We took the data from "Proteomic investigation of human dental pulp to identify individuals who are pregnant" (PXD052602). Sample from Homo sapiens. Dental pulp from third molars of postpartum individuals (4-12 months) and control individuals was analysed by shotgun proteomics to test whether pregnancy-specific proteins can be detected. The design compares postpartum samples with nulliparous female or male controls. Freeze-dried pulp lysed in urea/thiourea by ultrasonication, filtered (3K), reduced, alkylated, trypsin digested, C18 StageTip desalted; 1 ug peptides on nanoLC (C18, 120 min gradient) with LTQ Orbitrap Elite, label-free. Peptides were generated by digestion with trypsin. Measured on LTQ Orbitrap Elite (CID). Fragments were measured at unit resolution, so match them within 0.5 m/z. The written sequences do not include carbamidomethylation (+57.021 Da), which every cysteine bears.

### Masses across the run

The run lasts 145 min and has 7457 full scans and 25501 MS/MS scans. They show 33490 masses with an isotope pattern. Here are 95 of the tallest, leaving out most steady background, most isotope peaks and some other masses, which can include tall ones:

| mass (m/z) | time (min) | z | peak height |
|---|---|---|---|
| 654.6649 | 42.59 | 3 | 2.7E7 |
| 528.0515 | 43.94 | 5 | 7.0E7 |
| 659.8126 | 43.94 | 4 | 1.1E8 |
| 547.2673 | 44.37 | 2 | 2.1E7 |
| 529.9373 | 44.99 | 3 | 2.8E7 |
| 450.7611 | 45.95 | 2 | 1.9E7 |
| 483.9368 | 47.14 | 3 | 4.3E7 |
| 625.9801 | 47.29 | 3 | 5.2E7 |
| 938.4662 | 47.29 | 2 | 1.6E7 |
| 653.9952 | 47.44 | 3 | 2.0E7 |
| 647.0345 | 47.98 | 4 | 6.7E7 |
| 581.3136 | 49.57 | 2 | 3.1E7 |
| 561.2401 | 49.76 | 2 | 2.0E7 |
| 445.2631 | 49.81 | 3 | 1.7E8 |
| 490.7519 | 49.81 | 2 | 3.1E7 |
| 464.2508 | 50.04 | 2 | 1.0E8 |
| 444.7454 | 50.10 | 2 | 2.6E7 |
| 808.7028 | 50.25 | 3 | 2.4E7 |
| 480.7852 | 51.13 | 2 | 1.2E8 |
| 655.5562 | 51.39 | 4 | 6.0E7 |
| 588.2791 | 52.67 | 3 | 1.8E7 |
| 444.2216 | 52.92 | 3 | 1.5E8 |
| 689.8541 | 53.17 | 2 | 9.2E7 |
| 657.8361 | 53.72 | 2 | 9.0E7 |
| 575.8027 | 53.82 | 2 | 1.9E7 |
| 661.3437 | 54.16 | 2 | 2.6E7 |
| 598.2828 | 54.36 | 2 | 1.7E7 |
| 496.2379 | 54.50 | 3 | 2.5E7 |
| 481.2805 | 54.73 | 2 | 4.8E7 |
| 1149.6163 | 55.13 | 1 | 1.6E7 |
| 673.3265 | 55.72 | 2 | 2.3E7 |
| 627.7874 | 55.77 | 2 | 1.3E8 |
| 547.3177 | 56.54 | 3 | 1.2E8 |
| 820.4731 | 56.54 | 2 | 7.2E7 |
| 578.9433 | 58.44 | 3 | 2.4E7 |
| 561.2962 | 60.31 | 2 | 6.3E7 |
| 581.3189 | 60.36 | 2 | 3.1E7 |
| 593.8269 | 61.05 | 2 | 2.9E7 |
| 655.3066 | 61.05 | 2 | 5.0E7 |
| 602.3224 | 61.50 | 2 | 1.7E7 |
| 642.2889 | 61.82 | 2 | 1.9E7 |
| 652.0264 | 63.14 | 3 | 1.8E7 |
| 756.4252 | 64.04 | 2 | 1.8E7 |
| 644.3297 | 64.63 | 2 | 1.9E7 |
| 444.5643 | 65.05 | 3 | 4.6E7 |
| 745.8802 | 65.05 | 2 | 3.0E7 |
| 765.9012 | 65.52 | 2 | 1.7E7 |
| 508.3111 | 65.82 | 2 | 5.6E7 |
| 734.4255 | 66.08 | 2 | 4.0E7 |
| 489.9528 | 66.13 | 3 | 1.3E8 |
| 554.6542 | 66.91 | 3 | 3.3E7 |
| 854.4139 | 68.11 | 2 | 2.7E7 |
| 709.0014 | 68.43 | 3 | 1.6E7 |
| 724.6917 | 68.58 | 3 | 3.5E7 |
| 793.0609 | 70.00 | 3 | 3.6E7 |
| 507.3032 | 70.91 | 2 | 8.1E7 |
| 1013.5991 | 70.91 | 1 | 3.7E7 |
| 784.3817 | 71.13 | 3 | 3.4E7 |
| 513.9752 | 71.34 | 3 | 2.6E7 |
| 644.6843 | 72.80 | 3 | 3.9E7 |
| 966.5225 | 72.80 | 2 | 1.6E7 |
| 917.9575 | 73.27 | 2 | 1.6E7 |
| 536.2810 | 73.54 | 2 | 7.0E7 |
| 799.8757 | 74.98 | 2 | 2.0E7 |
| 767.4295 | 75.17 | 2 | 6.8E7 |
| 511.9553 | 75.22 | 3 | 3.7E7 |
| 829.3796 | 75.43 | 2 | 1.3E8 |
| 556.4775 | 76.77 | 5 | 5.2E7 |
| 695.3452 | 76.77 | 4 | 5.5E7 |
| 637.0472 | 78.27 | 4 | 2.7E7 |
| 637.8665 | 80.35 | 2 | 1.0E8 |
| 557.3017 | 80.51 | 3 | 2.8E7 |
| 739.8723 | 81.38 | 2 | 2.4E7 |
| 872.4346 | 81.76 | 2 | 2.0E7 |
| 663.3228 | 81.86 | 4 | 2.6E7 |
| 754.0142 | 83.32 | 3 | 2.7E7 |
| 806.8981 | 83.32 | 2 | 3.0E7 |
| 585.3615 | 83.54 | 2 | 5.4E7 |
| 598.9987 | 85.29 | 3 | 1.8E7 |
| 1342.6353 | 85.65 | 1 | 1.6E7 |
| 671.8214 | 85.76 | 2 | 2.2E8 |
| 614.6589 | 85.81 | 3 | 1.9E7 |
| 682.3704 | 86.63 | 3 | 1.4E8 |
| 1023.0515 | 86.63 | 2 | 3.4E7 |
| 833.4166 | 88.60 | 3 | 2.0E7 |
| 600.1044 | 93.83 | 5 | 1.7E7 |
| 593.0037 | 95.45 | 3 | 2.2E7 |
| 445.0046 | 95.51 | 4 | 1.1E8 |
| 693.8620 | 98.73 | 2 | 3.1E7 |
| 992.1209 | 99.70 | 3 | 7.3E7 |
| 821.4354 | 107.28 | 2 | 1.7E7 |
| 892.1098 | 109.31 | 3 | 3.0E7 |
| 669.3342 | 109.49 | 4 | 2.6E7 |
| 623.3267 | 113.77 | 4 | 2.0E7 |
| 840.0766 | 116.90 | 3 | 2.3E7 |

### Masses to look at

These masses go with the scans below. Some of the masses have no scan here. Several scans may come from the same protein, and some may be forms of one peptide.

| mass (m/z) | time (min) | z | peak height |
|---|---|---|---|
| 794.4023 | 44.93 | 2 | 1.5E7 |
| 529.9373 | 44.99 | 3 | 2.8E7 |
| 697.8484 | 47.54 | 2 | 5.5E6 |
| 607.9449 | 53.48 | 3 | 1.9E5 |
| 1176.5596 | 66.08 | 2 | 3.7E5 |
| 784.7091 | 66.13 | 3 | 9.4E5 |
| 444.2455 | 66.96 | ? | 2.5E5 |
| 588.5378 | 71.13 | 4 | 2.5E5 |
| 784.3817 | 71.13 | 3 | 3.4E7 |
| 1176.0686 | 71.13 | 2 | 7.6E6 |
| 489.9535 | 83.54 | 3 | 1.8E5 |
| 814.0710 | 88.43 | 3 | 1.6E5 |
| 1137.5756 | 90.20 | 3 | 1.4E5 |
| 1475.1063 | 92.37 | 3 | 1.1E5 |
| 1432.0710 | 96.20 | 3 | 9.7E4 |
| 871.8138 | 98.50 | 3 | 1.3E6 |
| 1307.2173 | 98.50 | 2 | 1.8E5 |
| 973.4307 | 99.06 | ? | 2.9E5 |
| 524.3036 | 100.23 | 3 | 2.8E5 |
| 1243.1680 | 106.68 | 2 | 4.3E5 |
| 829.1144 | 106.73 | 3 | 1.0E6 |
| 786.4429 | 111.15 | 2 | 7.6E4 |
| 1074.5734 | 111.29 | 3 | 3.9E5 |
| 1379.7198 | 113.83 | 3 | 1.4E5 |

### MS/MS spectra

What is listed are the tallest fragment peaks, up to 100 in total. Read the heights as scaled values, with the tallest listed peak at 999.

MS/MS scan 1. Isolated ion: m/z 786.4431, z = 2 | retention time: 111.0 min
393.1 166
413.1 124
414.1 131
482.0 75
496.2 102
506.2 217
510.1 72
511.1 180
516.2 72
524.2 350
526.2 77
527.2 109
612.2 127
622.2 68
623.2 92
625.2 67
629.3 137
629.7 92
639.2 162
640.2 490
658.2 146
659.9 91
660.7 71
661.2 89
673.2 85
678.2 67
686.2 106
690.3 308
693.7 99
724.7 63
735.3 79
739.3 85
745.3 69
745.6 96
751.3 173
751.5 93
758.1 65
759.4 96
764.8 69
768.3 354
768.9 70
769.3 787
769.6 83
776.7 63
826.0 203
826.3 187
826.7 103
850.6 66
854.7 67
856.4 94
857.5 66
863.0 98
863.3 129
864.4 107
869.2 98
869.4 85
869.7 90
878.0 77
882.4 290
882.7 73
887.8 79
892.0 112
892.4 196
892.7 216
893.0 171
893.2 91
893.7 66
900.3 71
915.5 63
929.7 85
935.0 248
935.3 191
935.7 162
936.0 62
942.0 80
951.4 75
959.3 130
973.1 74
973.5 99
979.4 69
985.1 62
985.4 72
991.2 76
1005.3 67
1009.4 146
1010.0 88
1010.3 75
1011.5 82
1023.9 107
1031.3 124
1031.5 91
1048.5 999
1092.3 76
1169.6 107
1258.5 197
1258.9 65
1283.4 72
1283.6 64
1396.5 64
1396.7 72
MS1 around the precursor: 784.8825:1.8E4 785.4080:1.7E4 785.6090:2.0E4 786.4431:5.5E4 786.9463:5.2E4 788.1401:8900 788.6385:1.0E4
Proposed peptides:
1. ISLPLPNFSSLN(+0.98)LR: 90%
Assignments: 393.1 (b4-H2O+) | 496.2 (a5+) | 506.2 (b5-H2O+) | 516.2 (y4+) | 524.2 (b5+) | 629.7 (y11++) | 673.2 (y6-NH3+) | 690.3 (y6+) | 735.3 (b7+) | 882.4 (b8+) | 1048.5 (y9+) | 1169.6 (b11+) | 1258.5 (y11+)

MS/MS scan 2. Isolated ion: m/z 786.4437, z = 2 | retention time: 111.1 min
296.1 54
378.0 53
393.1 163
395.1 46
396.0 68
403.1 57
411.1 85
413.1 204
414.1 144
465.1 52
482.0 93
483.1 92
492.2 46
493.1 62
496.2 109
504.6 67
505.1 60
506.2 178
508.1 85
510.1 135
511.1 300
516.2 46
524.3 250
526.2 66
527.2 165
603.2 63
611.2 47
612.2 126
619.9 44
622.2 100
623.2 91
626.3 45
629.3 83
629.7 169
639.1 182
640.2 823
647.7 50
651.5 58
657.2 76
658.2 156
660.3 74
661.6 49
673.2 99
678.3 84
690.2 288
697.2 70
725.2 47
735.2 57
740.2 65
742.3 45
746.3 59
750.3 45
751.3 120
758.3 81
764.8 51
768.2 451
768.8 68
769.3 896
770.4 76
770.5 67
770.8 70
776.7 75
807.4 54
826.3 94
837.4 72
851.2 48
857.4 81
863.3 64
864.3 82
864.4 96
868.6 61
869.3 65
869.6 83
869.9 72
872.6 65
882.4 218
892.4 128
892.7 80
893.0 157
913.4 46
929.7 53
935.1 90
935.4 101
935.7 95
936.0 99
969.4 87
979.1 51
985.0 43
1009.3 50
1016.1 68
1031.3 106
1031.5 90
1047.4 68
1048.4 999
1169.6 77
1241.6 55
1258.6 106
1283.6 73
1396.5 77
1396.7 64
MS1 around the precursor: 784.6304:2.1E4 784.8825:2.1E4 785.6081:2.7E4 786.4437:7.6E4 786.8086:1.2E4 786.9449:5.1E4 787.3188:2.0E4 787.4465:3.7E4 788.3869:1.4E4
The same precursor as scan 1 and at about the same time. Shared peaks include that scan's b5+, b8+, b11+, y4+, y6+, y9+, y11+ and y11++.
Proposed peptides:
1. ISLPLPNFSSLN(+0.98)LR: 90%
Assignments: 296.1 (b3-H2O+) | 393.1 (b4-H2O+) | 403.1 (y3+) | 411.1 (b4+) | 496.2 (a5+) | 506.2 (b5-H2O+) | 516.2 (y4+) | 524.3 (b5+) | 629.7 (y11++) | 673.2 (y6-NH3+) | 690.2 (y6+) | 837.4 (y7+) | 864.4 (b8-H2O+) | 882.4 (b8+) | 969.4 (b9+) | 1048.4 (y9+) | 1169.6 (b11+) | 1241.6 (y11-NH3+) | 1258.6 (y11+)

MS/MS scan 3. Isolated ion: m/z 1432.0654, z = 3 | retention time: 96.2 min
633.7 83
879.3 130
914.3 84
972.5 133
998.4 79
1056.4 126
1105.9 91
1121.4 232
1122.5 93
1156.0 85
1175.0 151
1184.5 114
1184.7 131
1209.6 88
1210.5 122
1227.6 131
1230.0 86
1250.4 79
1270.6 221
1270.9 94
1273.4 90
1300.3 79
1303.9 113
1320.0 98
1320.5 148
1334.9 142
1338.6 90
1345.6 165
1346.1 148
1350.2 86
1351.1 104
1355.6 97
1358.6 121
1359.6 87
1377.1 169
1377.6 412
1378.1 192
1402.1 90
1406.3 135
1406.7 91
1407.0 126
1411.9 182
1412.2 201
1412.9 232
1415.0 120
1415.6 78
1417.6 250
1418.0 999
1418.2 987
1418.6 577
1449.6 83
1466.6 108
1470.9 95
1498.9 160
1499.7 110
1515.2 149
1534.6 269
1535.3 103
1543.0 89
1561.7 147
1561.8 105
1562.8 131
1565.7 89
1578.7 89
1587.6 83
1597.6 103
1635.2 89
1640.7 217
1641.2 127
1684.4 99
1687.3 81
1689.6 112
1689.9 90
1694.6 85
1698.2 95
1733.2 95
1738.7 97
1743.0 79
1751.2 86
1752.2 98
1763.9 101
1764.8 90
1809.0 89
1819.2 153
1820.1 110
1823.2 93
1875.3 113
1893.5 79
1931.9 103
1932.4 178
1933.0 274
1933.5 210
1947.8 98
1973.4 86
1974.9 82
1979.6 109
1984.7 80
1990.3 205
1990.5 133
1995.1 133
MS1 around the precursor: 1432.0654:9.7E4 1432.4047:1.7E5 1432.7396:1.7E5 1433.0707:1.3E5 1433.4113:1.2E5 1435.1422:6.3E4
Proposed peptides:
1. LHEEEIQELQAQIQEQHVQIDVDVSKPDLTAALR(+0.98)DVR: 40%
2. LHEEEIQELQAQIQEQHVQ(+0.98)IDVDVSKPDLTAALRDVR: 10%
3. LHEEEIQELQAQ(+0.98)IQEQHVQIDVDVSKPDLTAALRDVR: 10%
4. LHEEEIQELQAQIQEQ(+0.98)HVQIDVDVSKPDLTAALRDVR: 5%
Assignments for the leading candidate: 879.3 (b7+) | 998.4 (y9-NH3+) | 1056.4 (y19++) | 1121.4 (b9+) | 1122.5 (b9+ M+1) | 1156.0 (b19++) | 1210.5 (y11-NH3+) | 1227.6 (y11+) | 1250.4 (b33+++) | 1320.5 (b11+) | 1355.6 (y12+) | 1377.6 (b23++) | 1415.6 (y25-NH3++) | 1418.0 (b24-H2O++ or b24-NH3++) | 1534.6 (b26++) | 1561.7 (b13+) | 1587.6 (y28++) | 1689.6 (b14+) | 1893.5 (y33++)

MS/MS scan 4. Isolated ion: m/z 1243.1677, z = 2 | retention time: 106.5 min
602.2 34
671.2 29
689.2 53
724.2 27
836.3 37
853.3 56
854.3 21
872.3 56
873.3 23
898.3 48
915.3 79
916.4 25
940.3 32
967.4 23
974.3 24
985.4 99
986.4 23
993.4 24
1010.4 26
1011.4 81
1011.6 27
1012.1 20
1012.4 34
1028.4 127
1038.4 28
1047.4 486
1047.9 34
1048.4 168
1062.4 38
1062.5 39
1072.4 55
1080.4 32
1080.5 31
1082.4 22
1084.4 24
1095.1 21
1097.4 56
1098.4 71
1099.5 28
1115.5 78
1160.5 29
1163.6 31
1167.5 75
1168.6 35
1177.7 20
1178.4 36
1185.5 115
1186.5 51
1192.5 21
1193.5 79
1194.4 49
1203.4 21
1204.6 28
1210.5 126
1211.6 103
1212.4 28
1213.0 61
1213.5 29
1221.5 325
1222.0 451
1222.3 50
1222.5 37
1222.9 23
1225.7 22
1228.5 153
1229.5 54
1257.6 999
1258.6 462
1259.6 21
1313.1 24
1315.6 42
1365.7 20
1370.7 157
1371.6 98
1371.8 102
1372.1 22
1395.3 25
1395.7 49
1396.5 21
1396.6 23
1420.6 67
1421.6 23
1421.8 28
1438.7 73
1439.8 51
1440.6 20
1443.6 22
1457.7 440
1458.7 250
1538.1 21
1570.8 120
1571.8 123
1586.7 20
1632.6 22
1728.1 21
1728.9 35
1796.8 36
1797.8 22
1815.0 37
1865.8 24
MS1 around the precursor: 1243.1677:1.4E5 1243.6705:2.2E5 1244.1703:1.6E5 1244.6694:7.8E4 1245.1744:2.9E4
Proposed peptides:
1. LLEGEESR(+0.98)ISLPLPNFSSLNLR: 90%
Assignments: 602.2 (y5+) | 671.2 (b6+) | 689.2 (y6+) | 836.3 (y7+) | 898.3 (b8-NH3+) | 915.3 (b8+) | 916.4 (b8+ M+1) | 1010.4 (b9-H2O+) | 1011.4 (b9-NH3+) | 1028.4 (b9+) | 1047.4 (y9+) | 1097.4 (b10-H2O+) | 1098.4 (b10-NH3+) | 1099.5 (b10-NH3+ M+1) | 1115.5 (b10+) | 1160.5 (y10+) | 1210.5 (b11-H2O+) | 1211.6 (b11-H2O+ M+1) | 1228.5 (b11+) | 1229.5 (b11+ M+1) | 1257.6 (y11+) | 1258.6 (y11+ M+1) | 1370.7 (y12+) | 1371.6 (y12+ M+1) | 1420.6 (b13-H2O+) | 1438.7 (b13+) | 1457.7 (y13+) | 1458.7 (y13+ M+1) | 1570.8 (y14+) | 1571.8 (y14+ M+1) | 1796.8 (b16+) | 1815.0 (y16+) | 1865.8 (b17-H2O+)

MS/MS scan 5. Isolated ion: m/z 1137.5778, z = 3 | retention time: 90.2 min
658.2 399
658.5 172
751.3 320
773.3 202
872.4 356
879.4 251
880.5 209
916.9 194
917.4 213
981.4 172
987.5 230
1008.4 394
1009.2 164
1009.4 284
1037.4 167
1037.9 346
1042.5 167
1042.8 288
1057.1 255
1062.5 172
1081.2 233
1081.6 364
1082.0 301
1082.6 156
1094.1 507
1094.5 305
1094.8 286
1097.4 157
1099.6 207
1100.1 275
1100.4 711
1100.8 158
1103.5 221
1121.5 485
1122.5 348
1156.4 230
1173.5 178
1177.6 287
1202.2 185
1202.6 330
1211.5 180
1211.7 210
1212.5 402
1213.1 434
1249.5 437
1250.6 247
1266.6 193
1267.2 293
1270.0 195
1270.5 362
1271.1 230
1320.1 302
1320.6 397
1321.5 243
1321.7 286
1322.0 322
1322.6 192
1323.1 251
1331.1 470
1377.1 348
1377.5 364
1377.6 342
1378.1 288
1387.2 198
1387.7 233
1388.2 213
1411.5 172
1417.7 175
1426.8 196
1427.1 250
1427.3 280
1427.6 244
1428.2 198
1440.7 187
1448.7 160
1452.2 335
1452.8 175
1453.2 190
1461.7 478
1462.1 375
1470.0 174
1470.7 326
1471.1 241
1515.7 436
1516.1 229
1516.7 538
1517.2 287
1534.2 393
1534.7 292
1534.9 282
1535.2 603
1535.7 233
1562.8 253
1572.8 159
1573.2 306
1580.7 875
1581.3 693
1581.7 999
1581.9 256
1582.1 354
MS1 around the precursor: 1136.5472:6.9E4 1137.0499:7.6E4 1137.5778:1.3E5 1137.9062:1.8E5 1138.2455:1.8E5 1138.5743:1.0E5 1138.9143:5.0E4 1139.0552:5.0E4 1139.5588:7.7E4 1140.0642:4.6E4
Proposed peptides:
1. LHEEEIQELQAQIQEQHVQIDVDVSKPDL: 99%
Assignments: 658.2 (y6+) | 751.3 (b6+) | 773.3 (y7+) | 872.4 (y8+) | 879.4 (b7+) | 987.5 (y9+) | 1008.4 (b8+) | 1042.5 (b17++) | 1081.6 (y19++) | 1100.4 (y10+) | 1103.5 (b9-H2O+) | 1121.5 (b9+) | 1122.5 (b9+ M+1) | 1202.6 (y21++) | 1213.1 (b20++) | 1249.5 (b10+) | 1250.6 (b10+ M+1) | 1266.6 (y22++) | 1270.5 (b21++) | 1320.1 (b22++) | 1320.6 (b11+) | 1321.5 (b11+ M+1) | 1331.1 (y23++) | 1377.5 (b23++) | 1387.7 (y24++) | 1427.1 (b24++) | 1448.7 (b12+) | 1452.2 (y25++) | 1516.7 (y26++) | 1534.2 (b26++) | 1580.7 (y27++)

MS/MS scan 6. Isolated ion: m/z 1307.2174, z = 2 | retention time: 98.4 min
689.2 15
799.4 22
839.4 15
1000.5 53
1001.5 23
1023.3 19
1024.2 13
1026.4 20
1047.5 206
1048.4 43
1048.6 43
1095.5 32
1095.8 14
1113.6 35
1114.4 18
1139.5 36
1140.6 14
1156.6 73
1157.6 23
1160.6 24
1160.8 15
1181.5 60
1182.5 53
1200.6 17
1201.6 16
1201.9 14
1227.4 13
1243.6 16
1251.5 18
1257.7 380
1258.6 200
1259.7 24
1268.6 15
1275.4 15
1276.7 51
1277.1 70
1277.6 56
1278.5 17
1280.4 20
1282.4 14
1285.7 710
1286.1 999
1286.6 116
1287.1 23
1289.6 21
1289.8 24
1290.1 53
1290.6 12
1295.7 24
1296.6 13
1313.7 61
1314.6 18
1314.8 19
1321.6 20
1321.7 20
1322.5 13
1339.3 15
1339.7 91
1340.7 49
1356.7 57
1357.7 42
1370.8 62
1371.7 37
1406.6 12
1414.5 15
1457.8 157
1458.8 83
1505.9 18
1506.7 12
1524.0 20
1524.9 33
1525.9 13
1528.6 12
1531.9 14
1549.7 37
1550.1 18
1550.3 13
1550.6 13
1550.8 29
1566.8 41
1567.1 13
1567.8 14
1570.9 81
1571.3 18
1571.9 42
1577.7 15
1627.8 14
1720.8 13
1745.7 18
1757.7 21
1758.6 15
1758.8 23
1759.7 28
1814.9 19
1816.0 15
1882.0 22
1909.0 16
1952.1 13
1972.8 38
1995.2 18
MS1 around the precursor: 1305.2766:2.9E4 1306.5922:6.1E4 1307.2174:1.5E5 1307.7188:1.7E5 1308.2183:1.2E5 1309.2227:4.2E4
Proposed peptides:
1. KLLEGEESR(+0.98)ISLPLPNFSSLNLR: 40%
Assignments: 799.4 (b7+) | 1026.4 (b9-NH3+) | 1047.5 (y9+) | 1048.4 (y9+ M+1) | 1139.5 (b10-NH3+) | 1140.6 (b10-NH3+ M+1) | 1156.6 (b10+) | 1157.6 (b10+ M+1) | 1160.6 (y10+) | 1257.7 (y11+) | 1258.6 (y11+ M+1) | 1339.7 (b12-NH3+) | 1340.7 (b12-NH3+ M+1) | 1356.7 (b12+) | 1357.7 (b12+ M+1) | 1370.8 (y12+) | 1371.7 (y12+ M+1) | 1457.8 (y13+) | 1458.8 (y13+ M+1) | 1549.7 (b14-NH3+) | 1566.8 (b14+) | 1570.9 (y14+)

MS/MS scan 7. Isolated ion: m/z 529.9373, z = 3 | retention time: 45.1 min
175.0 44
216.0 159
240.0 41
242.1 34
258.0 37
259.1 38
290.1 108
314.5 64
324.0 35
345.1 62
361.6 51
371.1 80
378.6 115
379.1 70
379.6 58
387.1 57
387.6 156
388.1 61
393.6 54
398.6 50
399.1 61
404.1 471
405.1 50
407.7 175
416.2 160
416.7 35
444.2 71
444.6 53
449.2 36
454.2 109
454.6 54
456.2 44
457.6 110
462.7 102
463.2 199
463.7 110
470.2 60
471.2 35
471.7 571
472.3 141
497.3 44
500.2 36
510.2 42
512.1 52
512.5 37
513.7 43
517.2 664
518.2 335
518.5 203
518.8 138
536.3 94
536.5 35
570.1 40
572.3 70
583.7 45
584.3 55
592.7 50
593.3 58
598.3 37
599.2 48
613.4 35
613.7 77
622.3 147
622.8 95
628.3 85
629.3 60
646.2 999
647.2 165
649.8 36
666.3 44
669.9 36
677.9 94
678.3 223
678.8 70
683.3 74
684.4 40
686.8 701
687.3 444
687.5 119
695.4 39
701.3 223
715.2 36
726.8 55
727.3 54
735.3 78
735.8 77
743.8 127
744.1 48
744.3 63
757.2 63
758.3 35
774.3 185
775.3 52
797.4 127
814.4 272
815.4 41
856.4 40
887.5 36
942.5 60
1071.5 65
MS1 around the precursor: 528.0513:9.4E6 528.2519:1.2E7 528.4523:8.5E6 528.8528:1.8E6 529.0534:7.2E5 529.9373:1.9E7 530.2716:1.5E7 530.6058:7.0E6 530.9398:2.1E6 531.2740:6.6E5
Proposed peptides:
1. TNEKVELQELNDR: 99%
Assignments: 175.0 (y1+) | 216.0 (b2+) | 290.1 (y2+) | 345.1 (b3+) | 378.6 (y6-H2O++) | 387.6 (y6++) | 404.1 (y3+) | 405.1 (y3+ M+1) | 407.7 (b7++) | 444.2 (y7++) | 456.2 (b4-NH3+) | 462.7 (b8-H2O++) | 471.7 (b8++) | 517.2 (y4+) | 536.3 (b9++) | 572.3 (b5+) | 622.3 (y10++) | 628.3 (y5-H2O+) | 646.2 (y5+) | 647.2 (y5+ M+1) | 649.8 (b11++) | 677.9 (y11-H2O++) | 683.3 (b6-H2O+) | 684.4 (b6-H2O+ M+1) | 686.8 (y11++) | 701.3 (b6+) | 743.8 (y12++) | 774.3 (y6+) | 775.3 (y6+ M+1) | 797.4 (b7-NH3+) | 814.4 (b7+) | 815.4 (b7+ M+1) | 887.5 (y7+) | 942.5 (b8+) | 1071.5 (b9+)

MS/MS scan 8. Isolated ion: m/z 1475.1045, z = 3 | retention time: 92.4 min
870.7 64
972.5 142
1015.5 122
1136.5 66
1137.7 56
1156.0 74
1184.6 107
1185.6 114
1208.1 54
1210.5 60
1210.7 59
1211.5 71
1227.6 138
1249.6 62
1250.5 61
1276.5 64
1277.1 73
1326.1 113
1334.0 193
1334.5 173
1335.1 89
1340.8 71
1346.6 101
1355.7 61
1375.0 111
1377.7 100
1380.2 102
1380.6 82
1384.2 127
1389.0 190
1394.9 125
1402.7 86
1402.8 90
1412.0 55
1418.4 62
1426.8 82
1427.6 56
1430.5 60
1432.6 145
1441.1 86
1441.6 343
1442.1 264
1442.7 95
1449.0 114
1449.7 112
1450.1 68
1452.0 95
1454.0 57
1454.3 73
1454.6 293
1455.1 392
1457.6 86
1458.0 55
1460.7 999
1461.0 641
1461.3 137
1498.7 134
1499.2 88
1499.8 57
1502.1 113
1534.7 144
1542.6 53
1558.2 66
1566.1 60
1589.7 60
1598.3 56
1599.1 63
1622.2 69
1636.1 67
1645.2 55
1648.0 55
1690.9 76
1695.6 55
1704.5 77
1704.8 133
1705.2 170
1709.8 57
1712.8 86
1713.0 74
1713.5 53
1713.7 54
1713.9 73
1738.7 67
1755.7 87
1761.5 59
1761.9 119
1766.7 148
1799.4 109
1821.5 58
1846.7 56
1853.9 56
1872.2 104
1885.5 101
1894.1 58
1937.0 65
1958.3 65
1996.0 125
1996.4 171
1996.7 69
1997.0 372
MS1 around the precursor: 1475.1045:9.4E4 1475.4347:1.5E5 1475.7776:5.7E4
Proposed peptides:
1. KLHEEEIQELQ(+0.98)AQIQEQHVQIDVDVSKPDLTAALRDVR at M+1: 10%
2. KLHEEEIQELQAQIQEQHVQ(+0.98)IDVDVSKPDLTAALRDVR at M+1: 10%
3. KLHEEEIQELQAQ(+0.98)IQEQHVQIDVDVSKPDLTAALRDVR at M+1: 10%
4. KLHEEEIQELQAQIQEQHVQIDVDVSKPDLTAALRDVR at M+2: 10%
Assignments for the leading candidate: 1136.5 (b9+) | 1249.6 (b10+) | 1250.5 (b10+ M+1) | 1277.1 (b21++) | 1384.2 (b23++) | 1432.6 (b12-NH3+ or b24-H2O++) | 1441.6 (y13+ or b24++) | 1449.7 (b12+) | 1534.7 (b26++) | 1690.9 (b14+) | 1705.2 (b29++) | 1761.5 (b30++)

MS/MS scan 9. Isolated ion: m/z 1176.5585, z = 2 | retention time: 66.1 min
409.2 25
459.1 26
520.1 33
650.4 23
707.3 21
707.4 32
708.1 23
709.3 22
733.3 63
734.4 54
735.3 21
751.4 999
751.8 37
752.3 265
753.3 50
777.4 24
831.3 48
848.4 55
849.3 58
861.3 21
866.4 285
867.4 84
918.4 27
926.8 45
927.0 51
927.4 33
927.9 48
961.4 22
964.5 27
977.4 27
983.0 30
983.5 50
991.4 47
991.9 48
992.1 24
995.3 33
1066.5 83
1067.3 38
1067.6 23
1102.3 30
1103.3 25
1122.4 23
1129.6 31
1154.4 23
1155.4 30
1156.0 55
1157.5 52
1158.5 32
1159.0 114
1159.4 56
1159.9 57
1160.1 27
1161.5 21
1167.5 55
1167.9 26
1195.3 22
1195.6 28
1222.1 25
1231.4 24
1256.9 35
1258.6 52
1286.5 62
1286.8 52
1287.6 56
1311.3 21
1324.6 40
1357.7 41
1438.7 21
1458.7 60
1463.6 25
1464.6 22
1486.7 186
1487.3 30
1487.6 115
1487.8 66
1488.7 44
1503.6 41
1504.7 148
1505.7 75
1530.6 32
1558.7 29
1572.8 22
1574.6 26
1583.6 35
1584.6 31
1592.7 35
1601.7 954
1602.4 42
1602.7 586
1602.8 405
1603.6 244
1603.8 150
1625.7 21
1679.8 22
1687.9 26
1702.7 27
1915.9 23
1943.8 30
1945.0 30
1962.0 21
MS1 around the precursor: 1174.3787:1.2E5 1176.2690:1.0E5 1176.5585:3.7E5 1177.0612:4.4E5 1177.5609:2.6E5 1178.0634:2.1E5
Proposed peptides:
1. LQEEMLQREEAEN(+0.98)TLQSFR: 99%
Assignments: 409.2 (y3+) | 650.4 (y5+) | 733.3 (y6-H2O+) | 751.4 (y6+) | 848.4 (y7-H2O+) | 866.4 (y7+) | 867.4 (y7+ M+1) | 977.4 (y8-H2O+) | 1066.5 (y9+) | 1067.3 (y9+ M+1) | 1129.6 (a9+) | 1157.5 (b9+) | 1158.5 (b9+ M+1) | 1195.6 (y10+) | 1258.6 (a10+) | 1286.5 (b10+) | 1324.6 (y11+) | 1357.7 (b11+) | 1458.7 (a12+) | 1463.6 (y12-NH3+) | 1464.6 (y12-NH3+ M+1) | 1486.7 (b12+) | 1583.6 (b13-H2O+) | 1584.6 (b13-H2O+ M+1) | 1601.7 (b13+) | 1702.7 (b14+) | 1915.9 (a16+) | 1943.8 (b16+) | 1945.0 (b16+ M+1)

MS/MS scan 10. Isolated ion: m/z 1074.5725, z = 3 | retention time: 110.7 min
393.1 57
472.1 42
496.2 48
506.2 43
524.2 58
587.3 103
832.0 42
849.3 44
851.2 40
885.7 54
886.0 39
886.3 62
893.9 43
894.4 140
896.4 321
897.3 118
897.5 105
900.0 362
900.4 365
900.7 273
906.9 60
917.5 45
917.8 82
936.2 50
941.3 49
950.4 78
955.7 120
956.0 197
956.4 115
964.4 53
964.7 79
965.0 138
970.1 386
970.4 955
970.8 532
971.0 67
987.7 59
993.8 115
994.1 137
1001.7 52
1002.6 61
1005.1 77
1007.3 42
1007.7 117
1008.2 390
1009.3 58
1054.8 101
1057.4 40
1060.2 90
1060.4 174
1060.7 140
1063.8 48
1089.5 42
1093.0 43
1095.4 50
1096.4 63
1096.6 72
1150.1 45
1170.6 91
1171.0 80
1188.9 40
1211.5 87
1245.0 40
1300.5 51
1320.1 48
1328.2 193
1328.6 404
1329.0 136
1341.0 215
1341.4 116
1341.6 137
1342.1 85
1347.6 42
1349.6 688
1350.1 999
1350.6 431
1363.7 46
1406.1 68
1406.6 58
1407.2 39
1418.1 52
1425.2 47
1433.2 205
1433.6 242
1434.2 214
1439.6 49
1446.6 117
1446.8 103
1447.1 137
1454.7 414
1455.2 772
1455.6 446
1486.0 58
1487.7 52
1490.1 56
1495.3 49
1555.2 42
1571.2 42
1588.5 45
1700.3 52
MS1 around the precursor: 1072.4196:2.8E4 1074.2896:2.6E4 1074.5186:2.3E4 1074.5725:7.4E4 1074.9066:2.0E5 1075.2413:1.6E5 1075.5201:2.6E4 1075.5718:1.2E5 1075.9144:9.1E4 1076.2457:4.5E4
Proposed peptides:
1. ISLPLPNFSSLNLRETN(+0.98)LDSLPLVDTHSK: 65%
2. ISLPLPN(+0.98)FSSLNLRETNLDSLPLVDTHSK: 10%
3. ISLPLPNFSSLNLR(+0.98)ETNLDSLPLVDTHSK: 10%
Assignments for the leading candidate: 472.1 (y4+) | 524.2 (b5+) | 587.3 (y5+) | 896.4 (y8+) | 897.3 (y8+ M+1) | 900.4 (y24+++) | 970.1 (y17++) | 1008.2 (y27+++) | 1054.8 (b19-H2O++) | 1063.8 (b19++) | 1096.6 (y10+) | 1170.6 (y21++) | 1211.5 (y11+) | 1350.1 (y24++) | 1439.6 (y13+) | 1455.2 (y26++)

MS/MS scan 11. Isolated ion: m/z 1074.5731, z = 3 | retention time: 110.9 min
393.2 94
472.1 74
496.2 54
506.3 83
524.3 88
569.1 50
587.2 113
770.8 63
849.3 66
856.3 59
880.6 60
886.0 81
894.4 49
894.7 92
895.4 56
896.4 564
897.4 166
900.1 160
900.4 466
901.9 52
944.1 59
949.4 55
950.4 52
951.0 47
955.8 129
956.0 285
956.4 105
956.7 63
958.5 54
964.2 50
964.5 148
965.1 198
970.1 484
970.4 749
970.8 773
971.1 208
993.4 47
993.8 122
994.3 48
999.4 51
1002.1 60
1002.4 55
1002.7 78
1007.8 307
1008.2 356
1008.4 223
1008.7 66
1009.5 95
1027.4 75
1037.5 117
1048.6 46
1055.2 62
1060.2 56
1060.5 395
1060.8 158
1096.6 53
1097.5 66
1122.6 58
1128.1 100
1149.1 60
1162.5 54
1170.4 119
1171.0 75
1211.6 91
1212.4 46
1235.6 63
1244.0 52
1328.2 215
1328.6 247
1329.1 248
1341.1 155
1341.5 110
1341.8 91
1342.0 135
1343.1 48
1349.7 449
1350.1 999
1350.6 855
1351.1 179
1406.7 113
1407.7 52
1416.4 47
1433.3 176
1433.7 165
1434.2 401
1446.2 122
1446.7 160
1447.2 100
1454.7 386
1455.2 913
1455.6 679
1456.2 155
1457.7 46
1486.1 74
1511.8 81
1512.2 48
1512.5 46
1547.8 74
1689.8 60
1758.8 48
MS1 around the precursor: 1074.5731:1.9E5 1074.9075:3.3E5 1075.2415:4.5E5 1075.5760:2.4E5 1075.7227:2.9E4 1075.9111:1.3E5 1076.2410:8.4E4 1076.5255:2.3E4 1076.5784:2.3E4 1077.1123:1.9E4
Proposed peptides:
1. ISLPLPNFSSLNLRETN(+0.98)LDSLPLVDTHSK: 65%
2. ISLPLPNFSSLNLR(+0.98)ETNLDSLPLVDTHSK: 15%
Assignments for the leading candidate: 393.2 (b4-H2O+) | 472.1 (y4+) | 506.3 (b5-H2O+) | 524.3 (b5+) | 587.2 (y5+) | 770.8 (y14++) | 896.4 (y8+) | 897.4 (y8+ M+1) | 900.4 (y24+++) | 970.1 (y17++) | 1008.2 (y27+++) | 1096.6 (y10+) | 1170.4 (y21++) | 1211.6 (y11+) | 1350.1 (y24++) | 1406.7 (y25++) | 1455.2 (y26++) | 1511.8 (y27++)

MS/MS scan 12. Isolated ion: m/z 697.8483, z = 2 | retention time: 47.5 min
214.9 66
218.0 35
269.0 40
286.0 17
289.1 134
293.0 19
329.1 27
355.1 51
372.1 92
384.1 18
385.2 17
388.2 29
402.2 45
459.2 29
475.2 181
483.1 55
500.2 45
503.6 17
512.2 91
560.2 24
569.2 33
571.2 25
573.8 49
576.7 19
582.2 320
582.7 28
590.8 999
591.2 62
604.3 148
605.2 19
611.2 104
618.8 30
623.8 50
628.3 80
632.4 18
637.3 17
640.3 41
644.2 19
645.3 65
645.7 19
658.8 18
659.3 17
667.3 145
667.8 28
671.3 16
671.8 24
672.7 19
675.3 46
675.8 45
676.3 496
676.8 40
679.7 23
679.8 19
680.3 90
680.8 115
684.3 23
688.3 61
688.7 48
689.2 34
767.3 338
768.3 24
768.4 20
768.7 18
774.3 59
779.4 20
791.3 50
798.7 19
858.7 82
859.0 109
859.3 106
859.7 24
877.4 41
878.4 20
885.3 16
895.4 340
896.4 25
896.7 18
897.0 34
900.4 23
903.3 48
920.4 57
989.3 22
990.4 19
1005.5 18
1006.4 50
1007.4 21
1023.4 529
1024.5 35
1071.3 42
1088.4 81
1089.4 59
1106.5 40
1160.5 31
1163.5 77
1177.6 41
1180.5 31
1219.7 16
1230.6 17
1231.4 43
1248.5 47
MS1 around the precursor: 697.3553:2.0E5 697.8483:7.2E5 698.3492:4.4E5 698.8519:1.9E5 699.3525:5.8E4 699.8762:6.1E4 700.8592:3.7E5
Proposed peptides:
1. DVR(+0.98)QQYESVAAK: 90%
Assignments: 218.0 (y2+) | 289.1 (y3+) | 355.1 (b3-NH3+) | 372.1 (b3+) | 388.2 (y4+) | 475.2 (y5+) | 483.1 (b4-NH3+) | 500.2 (b4+) | 512.2 (y9++) | 590.8 (y10++) | 604.3 (y6+) | 605.2 (y6+ M+1) | 611.2 (b5-NH3+) | 628.3 (b5+) | 640.3 (y11++) | 767.3 (y7+) | 768.3 (y7+ M+1) | 774.3 (b6-NH3+) | 791.3 (b6+) | 877.4 (y8-H2O+) | 895.4 (y8+) | 896.4 (y8+ M+1) | 903.3 (b7-NH3+) | 920.4 (b7+) | 989.3 (b8-H2O+) | 1006.4 (y9-NH3+) | 1007.4 (b8+) | 1023.4 (y9+) | 1024.5 (y9+ M+1) | 1088.4 (b9-H2O+) | 1106.5 (b9+) | 1160.5 (b10-NH3+) | 1163.5 (y10-NH3+) | 1177.6 (b10+) | 1180.5 (y10+) | 1231.4 (b11-NH3+) | 1248.5 (b11+)

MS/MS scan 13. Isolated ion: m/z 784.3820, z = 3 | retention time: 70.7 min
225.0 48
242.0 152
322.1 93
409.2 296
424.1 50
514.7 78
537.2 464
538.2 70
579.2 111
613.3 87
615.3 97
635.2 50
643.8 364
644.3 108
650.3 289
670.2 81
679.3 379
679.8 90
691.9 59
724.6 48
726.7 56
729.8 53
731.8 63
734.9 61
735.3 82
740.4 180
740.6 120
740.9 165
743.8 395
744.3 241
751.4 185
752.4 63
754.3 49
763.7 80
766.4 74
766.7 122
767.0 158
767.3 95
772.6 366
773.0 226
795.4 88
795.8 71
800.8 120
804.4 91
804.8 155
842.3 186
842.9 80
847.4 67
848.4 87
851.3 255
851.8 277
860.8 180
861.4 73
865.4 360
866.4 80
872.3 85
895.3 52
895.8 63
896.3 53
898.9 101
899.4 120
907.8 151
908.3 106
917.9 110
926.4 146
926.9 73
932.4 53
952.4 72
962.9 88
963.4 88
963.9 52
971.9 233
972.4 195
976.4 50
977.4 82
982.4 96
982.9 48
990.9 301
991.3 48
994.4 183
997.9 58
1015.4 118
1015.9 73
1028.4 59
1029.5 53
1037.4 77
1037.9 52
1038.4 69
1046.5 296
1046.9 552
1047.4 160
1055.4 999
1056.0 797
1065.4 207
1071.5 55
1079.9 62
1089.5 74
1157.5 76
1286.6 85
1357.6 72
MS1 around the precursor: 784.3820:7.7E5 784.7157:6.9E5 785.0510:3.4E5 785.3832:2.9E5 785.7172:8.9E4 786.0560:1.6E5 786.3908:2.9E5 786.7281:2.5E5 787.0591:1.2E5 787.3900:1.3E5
Against scan 9, this peptide measures about 0.98 Da lighter. Recurring here: that scan's b9+, b10+, b11+, y3+, y5+ and y6+.
Proposed peptides:
1. LQEEMLQREEAENTLQSFR: 99%
Assignments: 225.0 (b2-NH3+) | 242.0 (b2+) | 322.1 (y2+) | 409.2 (y3+) | 514.7 (b8++) | 537.2 (y4+) | 538.2 (y4+ M+1) | 579.2 (b9++) | 613.3 (b5-H2O+) | 643.8 (b10++) | 650.3 (y5+) | 679.3 (b11++) | 740.4 (y12++) | 743.8 (b12++) | 744.3 (b6+) | 751.4 (y6+) | 752.4 (y6+ M+1) | 795.4 (y13-H2O++) | 800.8 (b13++) | 804.8 (y13++) | 842.3 (b14-H2O++) | 847.4 (y7-H2O+) | 851.3 (b14++) | 860.8 (y14++) | 865.4 (y7+) | 866.4 (y7+ M+1) | 872.3 (b7+) | 898.9 (b15-H2O++) | 907.8 (b15++) | 926.4 (y15++) | 962.9 (b16-H2O++) | 971.9 (b16++) | 976.4 (y8-H2O+) | 977.4 (y8-NH3+) | 990.9 (y16++) | 994.4 (y8+) | 1015.4 (b17++) | 1028.4 (b8+) | 1046.5 (y17-H2O++) | 1055.4 (y17++) | 1065.4 (y9+) | 1079.9 (b18-H2O++) | 1157.5 (b9+) | 1286.6 (b10+) | 1357.6 (b11+)

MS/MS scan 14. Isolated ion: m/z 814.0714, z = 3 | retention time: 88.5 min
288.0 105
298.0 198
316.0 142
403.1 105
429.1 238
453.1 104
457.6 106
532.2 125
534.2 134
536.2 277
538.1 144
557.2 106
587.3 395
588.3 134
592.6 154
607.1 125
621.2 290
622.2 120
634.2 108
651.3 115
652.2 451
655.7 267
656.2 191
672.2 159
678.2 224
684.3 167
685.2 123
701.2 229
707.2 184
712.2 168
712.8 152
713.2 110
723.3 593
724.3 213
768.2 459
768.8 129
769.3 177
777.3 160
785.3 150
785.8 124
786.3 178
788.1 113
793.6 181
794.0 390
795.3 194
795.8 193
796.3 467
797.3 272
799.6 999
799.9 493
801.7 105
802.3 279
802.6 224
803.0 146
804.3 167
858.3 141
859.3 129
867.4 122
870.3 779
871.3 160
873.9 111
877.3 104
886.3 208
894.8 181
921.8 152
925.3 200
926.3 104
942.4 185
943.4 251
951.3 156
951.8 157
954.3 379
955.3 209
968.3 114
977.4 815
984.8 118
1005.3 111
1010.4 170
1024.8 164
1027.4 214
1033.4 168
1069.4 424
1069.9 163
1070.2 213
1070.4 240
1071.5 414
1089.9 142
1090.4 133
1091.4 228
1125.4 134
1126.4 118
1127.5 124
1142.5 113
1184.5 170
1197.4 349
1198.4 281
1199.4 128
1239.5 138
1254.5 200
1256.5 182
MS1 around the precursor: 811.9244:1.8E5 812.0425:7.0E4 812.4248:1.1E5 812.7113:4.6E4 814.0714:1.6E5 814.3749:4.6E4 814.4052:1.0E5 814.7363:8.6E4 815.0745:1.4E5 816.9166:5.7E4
Compared with scan 7, this peptide measures about 852.40 Da heavier. Recurring here: that scan's b6+, b8+, b9+ and b9++. Moved by the same mass: scan 7's y1+ to 1027.4 (y8+ here), y2+ to 1142.5 (y9+ here), y3+ to 1256.5 (y10+ here).
Proposed peptides:
1. TNEKVELQELNDR(+0.98)FANYIDK: 90%
Assignments: 536.2 (b9++) | 538.1 (y4+) | 592.6 (b10++) | 634.2 (y5-H2O+) | 652.2 (y5+) | 684.3 (b6-NH3+) | 701.2 (b6+) | 707.2 (b12++) | 723.3 (y6+) | 724.3 (y6+ M+1) | 785.8 (b13++) | 796.3 (b7-H2O+) | 870.3 (y7+) | 871.3 (y7+ M+1) | 894.8 (b15++) | 925.3 (b8-NH3+) | 926.3 (b8-NH3+ M+1) | 942.4 (b8+) | 951.8 (b16++) | 1010.4 (y8-NH3+) | 1027.4 (y8+) | 1033.4 (b17++) | 1071.5 (b9+) | 1089.9 (b18++) | 1125.4 (y9-NH3+) | 1126.4 (y9-NH3+ M+1) | 1142.5 (y9+) | 1184.5 (b10+) | 1256.5 (y10+)

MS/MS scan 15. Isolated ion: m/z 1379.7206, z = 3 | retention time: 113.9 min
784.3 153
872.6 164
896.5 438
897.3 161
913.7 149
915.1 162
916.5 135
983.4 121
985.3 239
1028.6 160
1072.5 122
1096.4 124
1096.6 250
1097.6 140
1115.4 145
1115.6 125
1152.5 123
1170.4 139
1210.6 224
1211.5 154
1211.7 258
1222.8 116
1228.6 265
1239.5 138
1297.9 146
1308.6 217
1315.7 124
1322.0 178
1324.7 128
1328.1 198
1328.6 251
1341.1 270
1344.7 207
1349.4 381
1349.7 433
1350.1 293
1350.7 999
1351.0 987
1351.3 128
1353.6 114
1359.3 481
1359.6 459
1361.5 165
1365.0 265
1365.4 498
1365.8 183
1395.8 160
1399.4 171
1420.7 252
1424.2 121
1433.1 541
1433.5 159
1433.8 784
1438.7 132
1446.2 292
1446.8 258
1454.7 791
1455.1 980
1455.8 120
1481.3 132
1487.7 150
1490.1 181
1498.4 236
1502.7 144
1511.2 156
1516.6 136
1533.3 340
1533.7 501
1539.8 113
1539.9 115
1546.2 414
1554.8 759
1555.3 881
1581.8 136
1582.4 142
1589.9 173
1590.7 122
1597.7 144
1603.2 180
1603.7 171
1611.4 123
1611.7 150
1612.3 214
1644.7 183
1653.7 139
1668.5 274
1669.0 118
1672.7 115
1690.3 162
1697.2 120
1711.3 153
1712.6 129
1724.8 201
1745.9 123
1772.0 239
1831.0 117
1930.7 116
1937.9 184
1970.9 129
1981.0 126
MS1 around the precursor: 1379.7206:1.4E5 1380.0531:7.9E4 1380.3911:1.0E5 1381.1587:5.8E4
Proposed peptides:
1. LLEGEESRISLPLPNFSSLN(+0.98)LRETNLDSLPLVDTHSK at M+2: 50%
2. LLEGEESRISLPLPN(+0.98)FSSLNLRETNLDSLPLVDTHSK at M+2: 30%
3. LLEGEESRISLPLPNFSSLNLRETN(+0.98)LDSLPLVDTHSK at M+2: 10%
Assignments for the leading candidate: 896.5 (y8+) | 897.3 (y8+ M+1) | 1096.6 (y10+) | 1097.6 (y10+ M+1) | 1210.6 (b11-NH3+) | 1211.7 (y11+) | 1324.7 (y12+ or b12+) | 1349.4 (b24++) | 1350.1 (y24++) | 1420.7 (y13-H2O+ or b13-NH3+) | 1438.7 (y13+) | 1455.1 (y26++) | 1511.2 (y27++ or b27-H2O++) | 1539.9 (y14+) | 1554.8 (y28++) | 1611.4 (y29++ or b29-H2O++) | 1669.0 (b30++ or y15+) | 1937.9 (y17+)

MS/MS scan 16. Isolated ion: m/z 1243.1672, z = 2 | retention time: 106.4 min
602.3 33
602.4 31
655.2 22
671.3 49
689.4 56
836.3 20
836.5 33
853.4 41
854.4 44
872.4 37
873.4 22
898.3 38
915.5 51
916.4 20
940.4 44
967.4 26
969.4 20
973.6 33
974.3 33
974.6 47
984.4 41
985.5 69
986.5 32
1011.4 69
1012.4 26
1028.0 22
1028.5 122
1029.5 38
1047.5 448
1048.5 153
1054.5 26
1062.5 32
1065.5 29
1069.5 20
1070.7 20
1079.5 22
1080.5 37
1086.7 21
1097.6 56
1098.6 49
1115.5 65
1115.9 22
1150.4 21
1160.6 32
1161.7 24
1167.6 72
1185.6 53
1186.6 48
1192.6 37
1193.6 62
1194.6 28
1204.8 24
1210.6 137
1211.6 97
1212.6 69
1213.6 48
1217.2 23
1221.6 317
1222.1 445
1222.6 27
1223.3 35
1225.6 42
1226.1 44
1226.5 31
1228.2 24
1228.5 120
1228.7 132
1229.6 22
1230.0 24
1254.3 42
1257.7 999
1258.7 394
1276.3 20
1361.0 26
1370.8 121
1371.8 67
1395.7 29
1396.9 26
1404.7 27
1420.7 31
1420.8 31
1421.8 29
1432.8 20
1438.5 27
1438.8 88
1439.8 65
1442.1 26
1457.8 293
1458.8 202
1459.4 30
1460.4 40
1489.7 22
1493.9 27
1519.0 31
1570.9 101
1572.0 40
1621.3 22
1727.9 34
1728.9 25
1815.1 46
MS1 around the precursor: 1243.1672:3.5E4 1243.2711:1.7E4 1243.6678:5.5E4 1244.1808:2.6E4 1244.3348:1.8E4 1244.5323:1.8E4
The same precursor as scan 4 and at about the same time. Recurring here: scan 4's y7+, y9+, y10+, y11+, y12+, y13+, y14+ and y16+.
Proposed peptides:
1. LLEGEESR(+0.98)ISLPLPNFSSLNLR: 90%
Assignments: 602.3 (y5+) | 671.3 (b6+) | 689.4 (y6+) | 836.5 (y7+) | 898.3 (b8-NH3+) | 915.5 (b8+) | 916.4 (b8+ M+1) | 1011.4 (b9-NH3+) | 1012.4 (b9-NH3+ M+1) | 1028.5 (b9+) | 1047.5 (y9+) | 1048.5 (y9+ M+1) | 1097.6 (b10-H2O+) | 1115.5 (b10+) | 1160.6 (y10+) | 1161.7 (y10+ M+1) | 1210.6 (b11-H2O+) | 1228.7 (b11+) | 1229.6 (b11+ M+1) | 1257.7 (y11+) | 1258.7 (y11+ M+1) | 1370.8 (y12+) | 1371.8 (y12+ M+1) | 1420.7 (b13-H2O+) | 1438.8 (b13+) | 1457.8 (y13+) | 1458.8 (y13+ M+1) | 1570.9 (y14+) | 1572.0 (y14+ M+1) | 1727.9 (y15+) | 1728.9 (y15+ M+1) | 1815.1 (y16+)

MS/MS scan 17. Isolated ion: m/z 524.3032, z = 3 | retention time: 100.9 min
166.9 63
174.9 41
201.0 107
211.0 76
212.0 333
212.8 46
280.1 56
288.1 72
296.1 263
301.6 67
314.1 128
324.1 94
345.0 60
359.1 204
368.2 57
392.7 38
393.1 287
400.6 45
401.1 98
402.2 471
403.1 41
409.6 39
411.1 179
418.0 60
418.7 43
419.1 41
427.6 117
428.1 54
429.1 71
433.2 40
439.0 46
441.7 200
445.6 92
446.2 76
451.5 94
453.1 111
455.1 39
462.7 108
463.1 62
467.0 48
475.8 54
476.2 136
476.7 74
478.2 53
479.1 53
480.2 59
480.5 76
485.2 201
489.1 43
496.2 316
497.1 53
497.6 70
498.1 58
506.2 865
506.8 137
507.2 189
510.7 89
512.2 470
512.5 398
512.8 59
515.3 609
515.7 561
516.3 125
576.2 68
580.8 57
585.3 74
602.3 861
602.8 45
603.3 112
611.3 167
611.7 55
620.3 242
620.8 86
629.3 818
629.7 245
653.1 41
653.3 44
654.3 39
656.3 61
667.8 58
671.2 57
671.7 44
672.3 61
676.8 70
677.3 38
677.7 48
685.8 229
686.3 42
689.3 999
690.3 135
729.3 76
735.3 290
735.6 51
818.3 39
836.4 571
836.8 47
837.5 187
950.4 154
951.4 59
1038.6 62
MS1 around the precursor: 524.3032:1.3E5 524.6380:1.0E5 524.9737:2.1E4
Compared with scan 16, the neutral mass is about 914.43 Da lighter. The peaks in common include that scan's y5+, y6+ and y7+. Shifted by that mass: that scan's b10+ to 201.0 (b2+ here), b11+ to 314.1 (b3+ here).
Proposed peptides:
1. ISLPLPNFSSLNLR: 99%
Assignments: 201.0 (b2+) | 288.1 (y2+) | 296.1 (b3-H2O+) | 314.1 (b3+) | 368.2 (b7++) | 393.1 (b4-H2O+) | 402.2 (y3+) | 403.1 (y3+ M+1) | 411.1 (b4+) | 418.7 (y7++) | 441.7 (b8++) | 475.8 (y8++) | 485.2 (b9++) | 506.2 (b5-H2O+) | 515.3 (y4+) | 580.8 (y10++) | 602.3 (y5+) | 620.3 (y11-H2O++) | 629.3 (y11++) | 672.3 (y6-NH3+) | 685.8 (y12++) | 689.3 (y6+) | 690.3 (y6+ M+1) | 729.3 (y13++) | 735.3 (b7+) | 836.4 (y7+) | 950.4 (y8+)

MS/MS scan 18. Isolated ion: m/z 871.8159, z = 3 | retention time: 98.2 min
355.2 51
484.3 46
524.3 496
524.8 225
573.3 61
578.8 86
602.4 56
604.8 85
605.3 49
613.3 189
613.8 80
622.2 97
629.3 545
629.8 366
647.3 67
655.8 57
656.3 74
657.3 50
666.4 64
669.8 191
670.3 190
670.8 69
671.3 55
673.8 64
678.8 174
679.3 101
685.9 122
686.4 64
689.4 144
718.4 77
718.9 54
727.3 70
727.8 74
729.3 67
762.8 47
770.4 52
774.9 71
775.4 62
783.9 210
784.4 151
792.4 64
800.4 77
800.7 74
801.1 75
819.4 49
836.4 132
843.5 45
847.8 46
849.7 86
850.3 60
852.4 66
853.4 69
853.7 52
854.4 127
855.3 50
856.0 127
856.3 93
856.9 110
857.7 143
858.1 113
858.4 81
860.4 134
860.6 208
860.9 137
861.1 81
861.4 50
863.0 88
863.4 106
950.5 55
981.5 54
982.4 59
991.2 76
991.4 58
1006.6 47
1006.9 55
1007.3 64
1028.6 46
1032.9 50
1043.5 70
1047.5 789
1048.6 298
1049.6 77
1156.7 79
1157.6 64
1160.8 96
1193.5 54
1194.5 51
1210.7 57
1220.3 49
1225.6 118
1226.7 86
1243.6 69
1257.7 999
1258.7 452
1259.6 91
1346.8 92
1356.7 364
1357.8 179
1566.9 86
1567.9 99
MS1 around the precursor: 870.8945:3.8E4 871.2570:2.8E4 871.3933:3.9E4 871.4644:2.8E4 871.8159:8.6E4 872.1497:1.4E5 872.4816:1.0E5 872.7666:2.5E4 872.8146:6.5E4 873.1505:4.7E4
Compared with scan 4, the neutral mass is about 128.11 Da heavier. The peaks in common include that scan's y5+, y6+, y7+, y9+, y10+ and y11+. Moved by the same mass: that scan's b8+ to 1043.5 (b9+ here), b9+ to 1156.7 (b10+ here), b10+ to 1243.6 (b11+ here), b11+ to 1356.7 (b12+ here), b13+ to 1566.9 (b14+ here).
Proposed peptides:
1. KLLEGEESR(+0.98)ISLPLPNFSSLNLR: 90%
Assignments: 355.2 (b3+) | 484.3 (b4+) | 524.3 (y9++ or b5-NH3+) | 578.8 (b10++) | 602.4 (y5+) | 622.2 (b11++) | 629.3 (y11++) | 669.8 (b12-H2O++) | 670.3 (b6+) | 678.8 (b12++) | 685.9 (y12++) | 689.4 (y6+) | 727.3 (b13++) | 729.3 (y13++) | 783.9 (b14++) | 819.4 (y7-NH3+) | 836.4 (y7+) | 856.0 (y15-NH3++ or y15-H2O++) | 950.5 (y8+) | 1006.6 (b18++) | 1043.5 (b9+) | 1047.5 (y9+) | 1048.6 (y9+ M+1) | 1156.7 (b10+) | 1157.6 (b10+ M+1) | 1160.8 (y10+) | 1220.3 (b22++) | 1225.6 (b11-H2O+) | 1226.7 (b11-H2O+ M+1) | 1243.6 (b11+) | 1257.7 (y11+) | 1258.7 (y11+ M+1) | 1356.7 (b12+) | 1357.8 (b12+ M+1) | 1566.9 (b14+) | 1567.9 (b14+ M+1)

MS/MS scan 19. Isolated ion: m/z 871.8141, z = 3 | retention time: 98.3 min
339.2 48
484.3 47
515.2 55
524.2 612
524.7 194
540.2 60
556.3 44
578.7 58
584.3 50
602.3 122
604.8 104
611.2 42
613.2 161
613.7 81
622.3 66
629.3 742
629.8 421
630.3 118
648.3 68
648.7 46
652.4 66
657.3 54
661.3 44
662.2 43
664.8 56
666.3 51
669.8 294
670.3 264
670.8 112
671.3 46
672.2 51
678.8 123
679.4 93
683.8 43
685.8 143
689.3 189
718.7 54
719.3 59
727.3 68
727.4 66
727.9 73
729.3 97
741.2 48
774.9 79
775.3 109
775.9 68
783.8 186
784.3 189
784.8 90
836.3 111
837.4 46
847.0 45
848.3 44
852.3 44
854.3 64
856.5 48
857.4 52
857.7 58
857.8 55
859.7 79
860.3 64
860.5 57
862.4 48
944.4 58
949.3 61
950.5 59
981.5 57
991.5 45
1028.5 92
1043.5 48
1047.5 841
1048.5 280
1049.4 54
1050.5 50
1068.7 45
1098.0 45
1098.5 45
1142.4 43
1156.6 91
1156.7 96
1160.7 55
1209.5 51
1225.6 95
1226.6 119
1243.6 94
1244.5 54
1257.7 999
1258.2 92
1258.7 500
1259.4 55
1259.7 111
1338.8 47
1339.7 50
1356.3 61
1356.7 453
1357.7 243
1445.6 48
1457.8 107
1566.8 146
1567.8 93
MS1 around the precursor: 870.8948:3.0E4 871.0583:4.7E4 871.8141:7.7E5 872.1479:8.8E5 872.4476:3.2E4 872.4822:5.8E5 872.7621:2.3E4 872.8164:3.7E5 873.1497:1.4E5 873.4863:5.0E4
The same precursor as scan 18 and at about the same time. Shared peaks include that scan's y6+, y7+, y9+, y10+, y11+, y11++, y12++ and y13++.
Proposed peptides:
1. KLLEGEESR(+0.98)ISLPLPNFSSLNLR: 90%
Assignments: 484.3 (b4+) | 515.2 (y4+) | 524.7 (y9++) | 578.7 (b10++) | 584.3 (y5-H2O+) | 602.3 (y5+) | 613.2 (b11-H2O++) | 622.3 (b11++) | 629.3 (y11++) | 669.8 (b12-H2O++) | 670.3 (b6+) | 678.8 (b12++) | 685.8 (y12++) | 689.3 (y6+) | 727.4 (b13++) | 729.3 (y13++) | 784.3 (b14++) | 836.3 (y7+) | 837.4 (y7+ M+1) | 1028.5 (y18-NH3++ or y18-H2O++) | 1043.5 (b9+) | 1047.5 (y9+) | 1048.5 (y9+ M+1) | 1156.6 (b10+) | 1160.7 (y10+) | 1225.6 (b11-H2O+) | 1243.6 (b11+) | 1244.5 (b11+ M+1) | 1257.7 (y11+) | 1356.7 (b12+) | 1357.7 (b12+ M+1) | 1457.8 (y13+) | 1566.8 (b14+) | 1567.8 (b14+ M+1)

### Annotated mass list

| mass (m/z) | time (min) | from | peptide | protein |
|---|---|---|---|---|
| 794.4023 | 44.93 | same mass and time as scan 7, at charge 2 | TNEKVELQELNDR | VIM (or a close relative) |
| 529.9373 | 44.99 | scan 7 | TNEKVELQELNDR | VIM (or a close relative) |
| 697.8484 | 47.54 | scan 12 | DVR(+0.98)QQYESVAAK | VIM |
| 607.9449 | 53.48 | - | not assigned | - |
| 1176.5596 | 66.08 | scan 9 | LQEEMLQREEAEN(+0.98)TLQSFR | VIM |
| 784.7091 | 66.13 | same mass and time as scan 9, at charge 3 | LQEEMLQREEAEN(+0.98)TLQSFR | VIM |
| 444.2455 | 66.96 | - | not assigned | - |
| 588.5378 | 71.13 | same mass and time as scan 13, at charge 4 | LQEEMLQREEAENTLQSFR | VIM |
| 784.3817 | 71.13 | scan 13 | LQEEMLQREEAENTLQSFR | VIM |
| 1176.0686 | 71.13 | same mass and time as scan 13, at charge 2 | LQEEMLQREEAENTLQSFR | VIM |
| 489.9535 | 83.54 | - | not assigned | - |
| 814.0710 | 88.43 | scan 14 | TNEKVELQELNDR(+0.98)FANYIDK | VIM |
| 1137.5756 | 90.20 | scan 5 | LHEEEIQELQAQIQEQHVQIDVDVSKPDL | VIM |
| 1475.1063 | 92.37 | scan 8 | KLHEEEIQELQ(+0.98)AQIQEQHVQIDVDVSKPDLTAALRDVR at M+1 (only a guess) | VIM, if the peptide is right |
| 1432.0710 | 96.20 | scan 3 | LHEEEIQELQAQIQEQHVQIDVDVSKPDLTAALR(+0.98)DVR (only a guess) | VIM, if the peptide is right |
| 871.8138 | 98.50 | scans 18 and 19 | KLLEGEESR(+0.98)ISLPLPNFSSLNLR | VIM |
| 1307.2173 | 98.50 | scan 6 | KLLEGEESR(+0.98)ISLPLPNFSSLNLR (only a guess) | VIM, if the peptide is right |
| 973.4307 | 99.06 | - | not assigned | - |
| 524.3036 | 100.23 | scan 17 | ISLPLPNFSSLNLR | VIM |
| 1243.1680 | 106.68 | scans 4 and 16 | LLEGEESR(+0.98)ISLPLPNFSSLNLR | VIM |
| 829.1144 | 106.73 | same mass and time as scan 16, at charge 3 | LLEGEESR(+0.98)ISLPLPNFSSLNLR | VIM |
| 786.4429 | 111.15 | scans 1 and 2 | ISLPLPNFSSLN(+0.98)LR | VIM |
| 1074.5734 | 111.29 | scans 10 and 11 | ISLPLPNFSSLNLRETN(+0.98)LDSLPLVDTHSK (site uncertain) | VIM |
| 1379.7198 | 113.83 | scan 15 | LLEGEESRISLPLPNFSSLN(+0.98)LRETNLDSLPLVDTHSK at M+2 (uncertain) | VIM |

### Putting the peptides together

- Scans 1, 2, 4, 5, 7, 9, 10, 12, 13, 14, 15, 16, 17, 18 and 19: 10 peptides of Vimentin (VIM, P08670). These scans cover residues 101-120, 189-207, 237-265, 271-282 and 402-439 of its 466 residues. 1 of the peptides could also come from a close relative. Scans 3, 6, 8 and 11 may belong here too.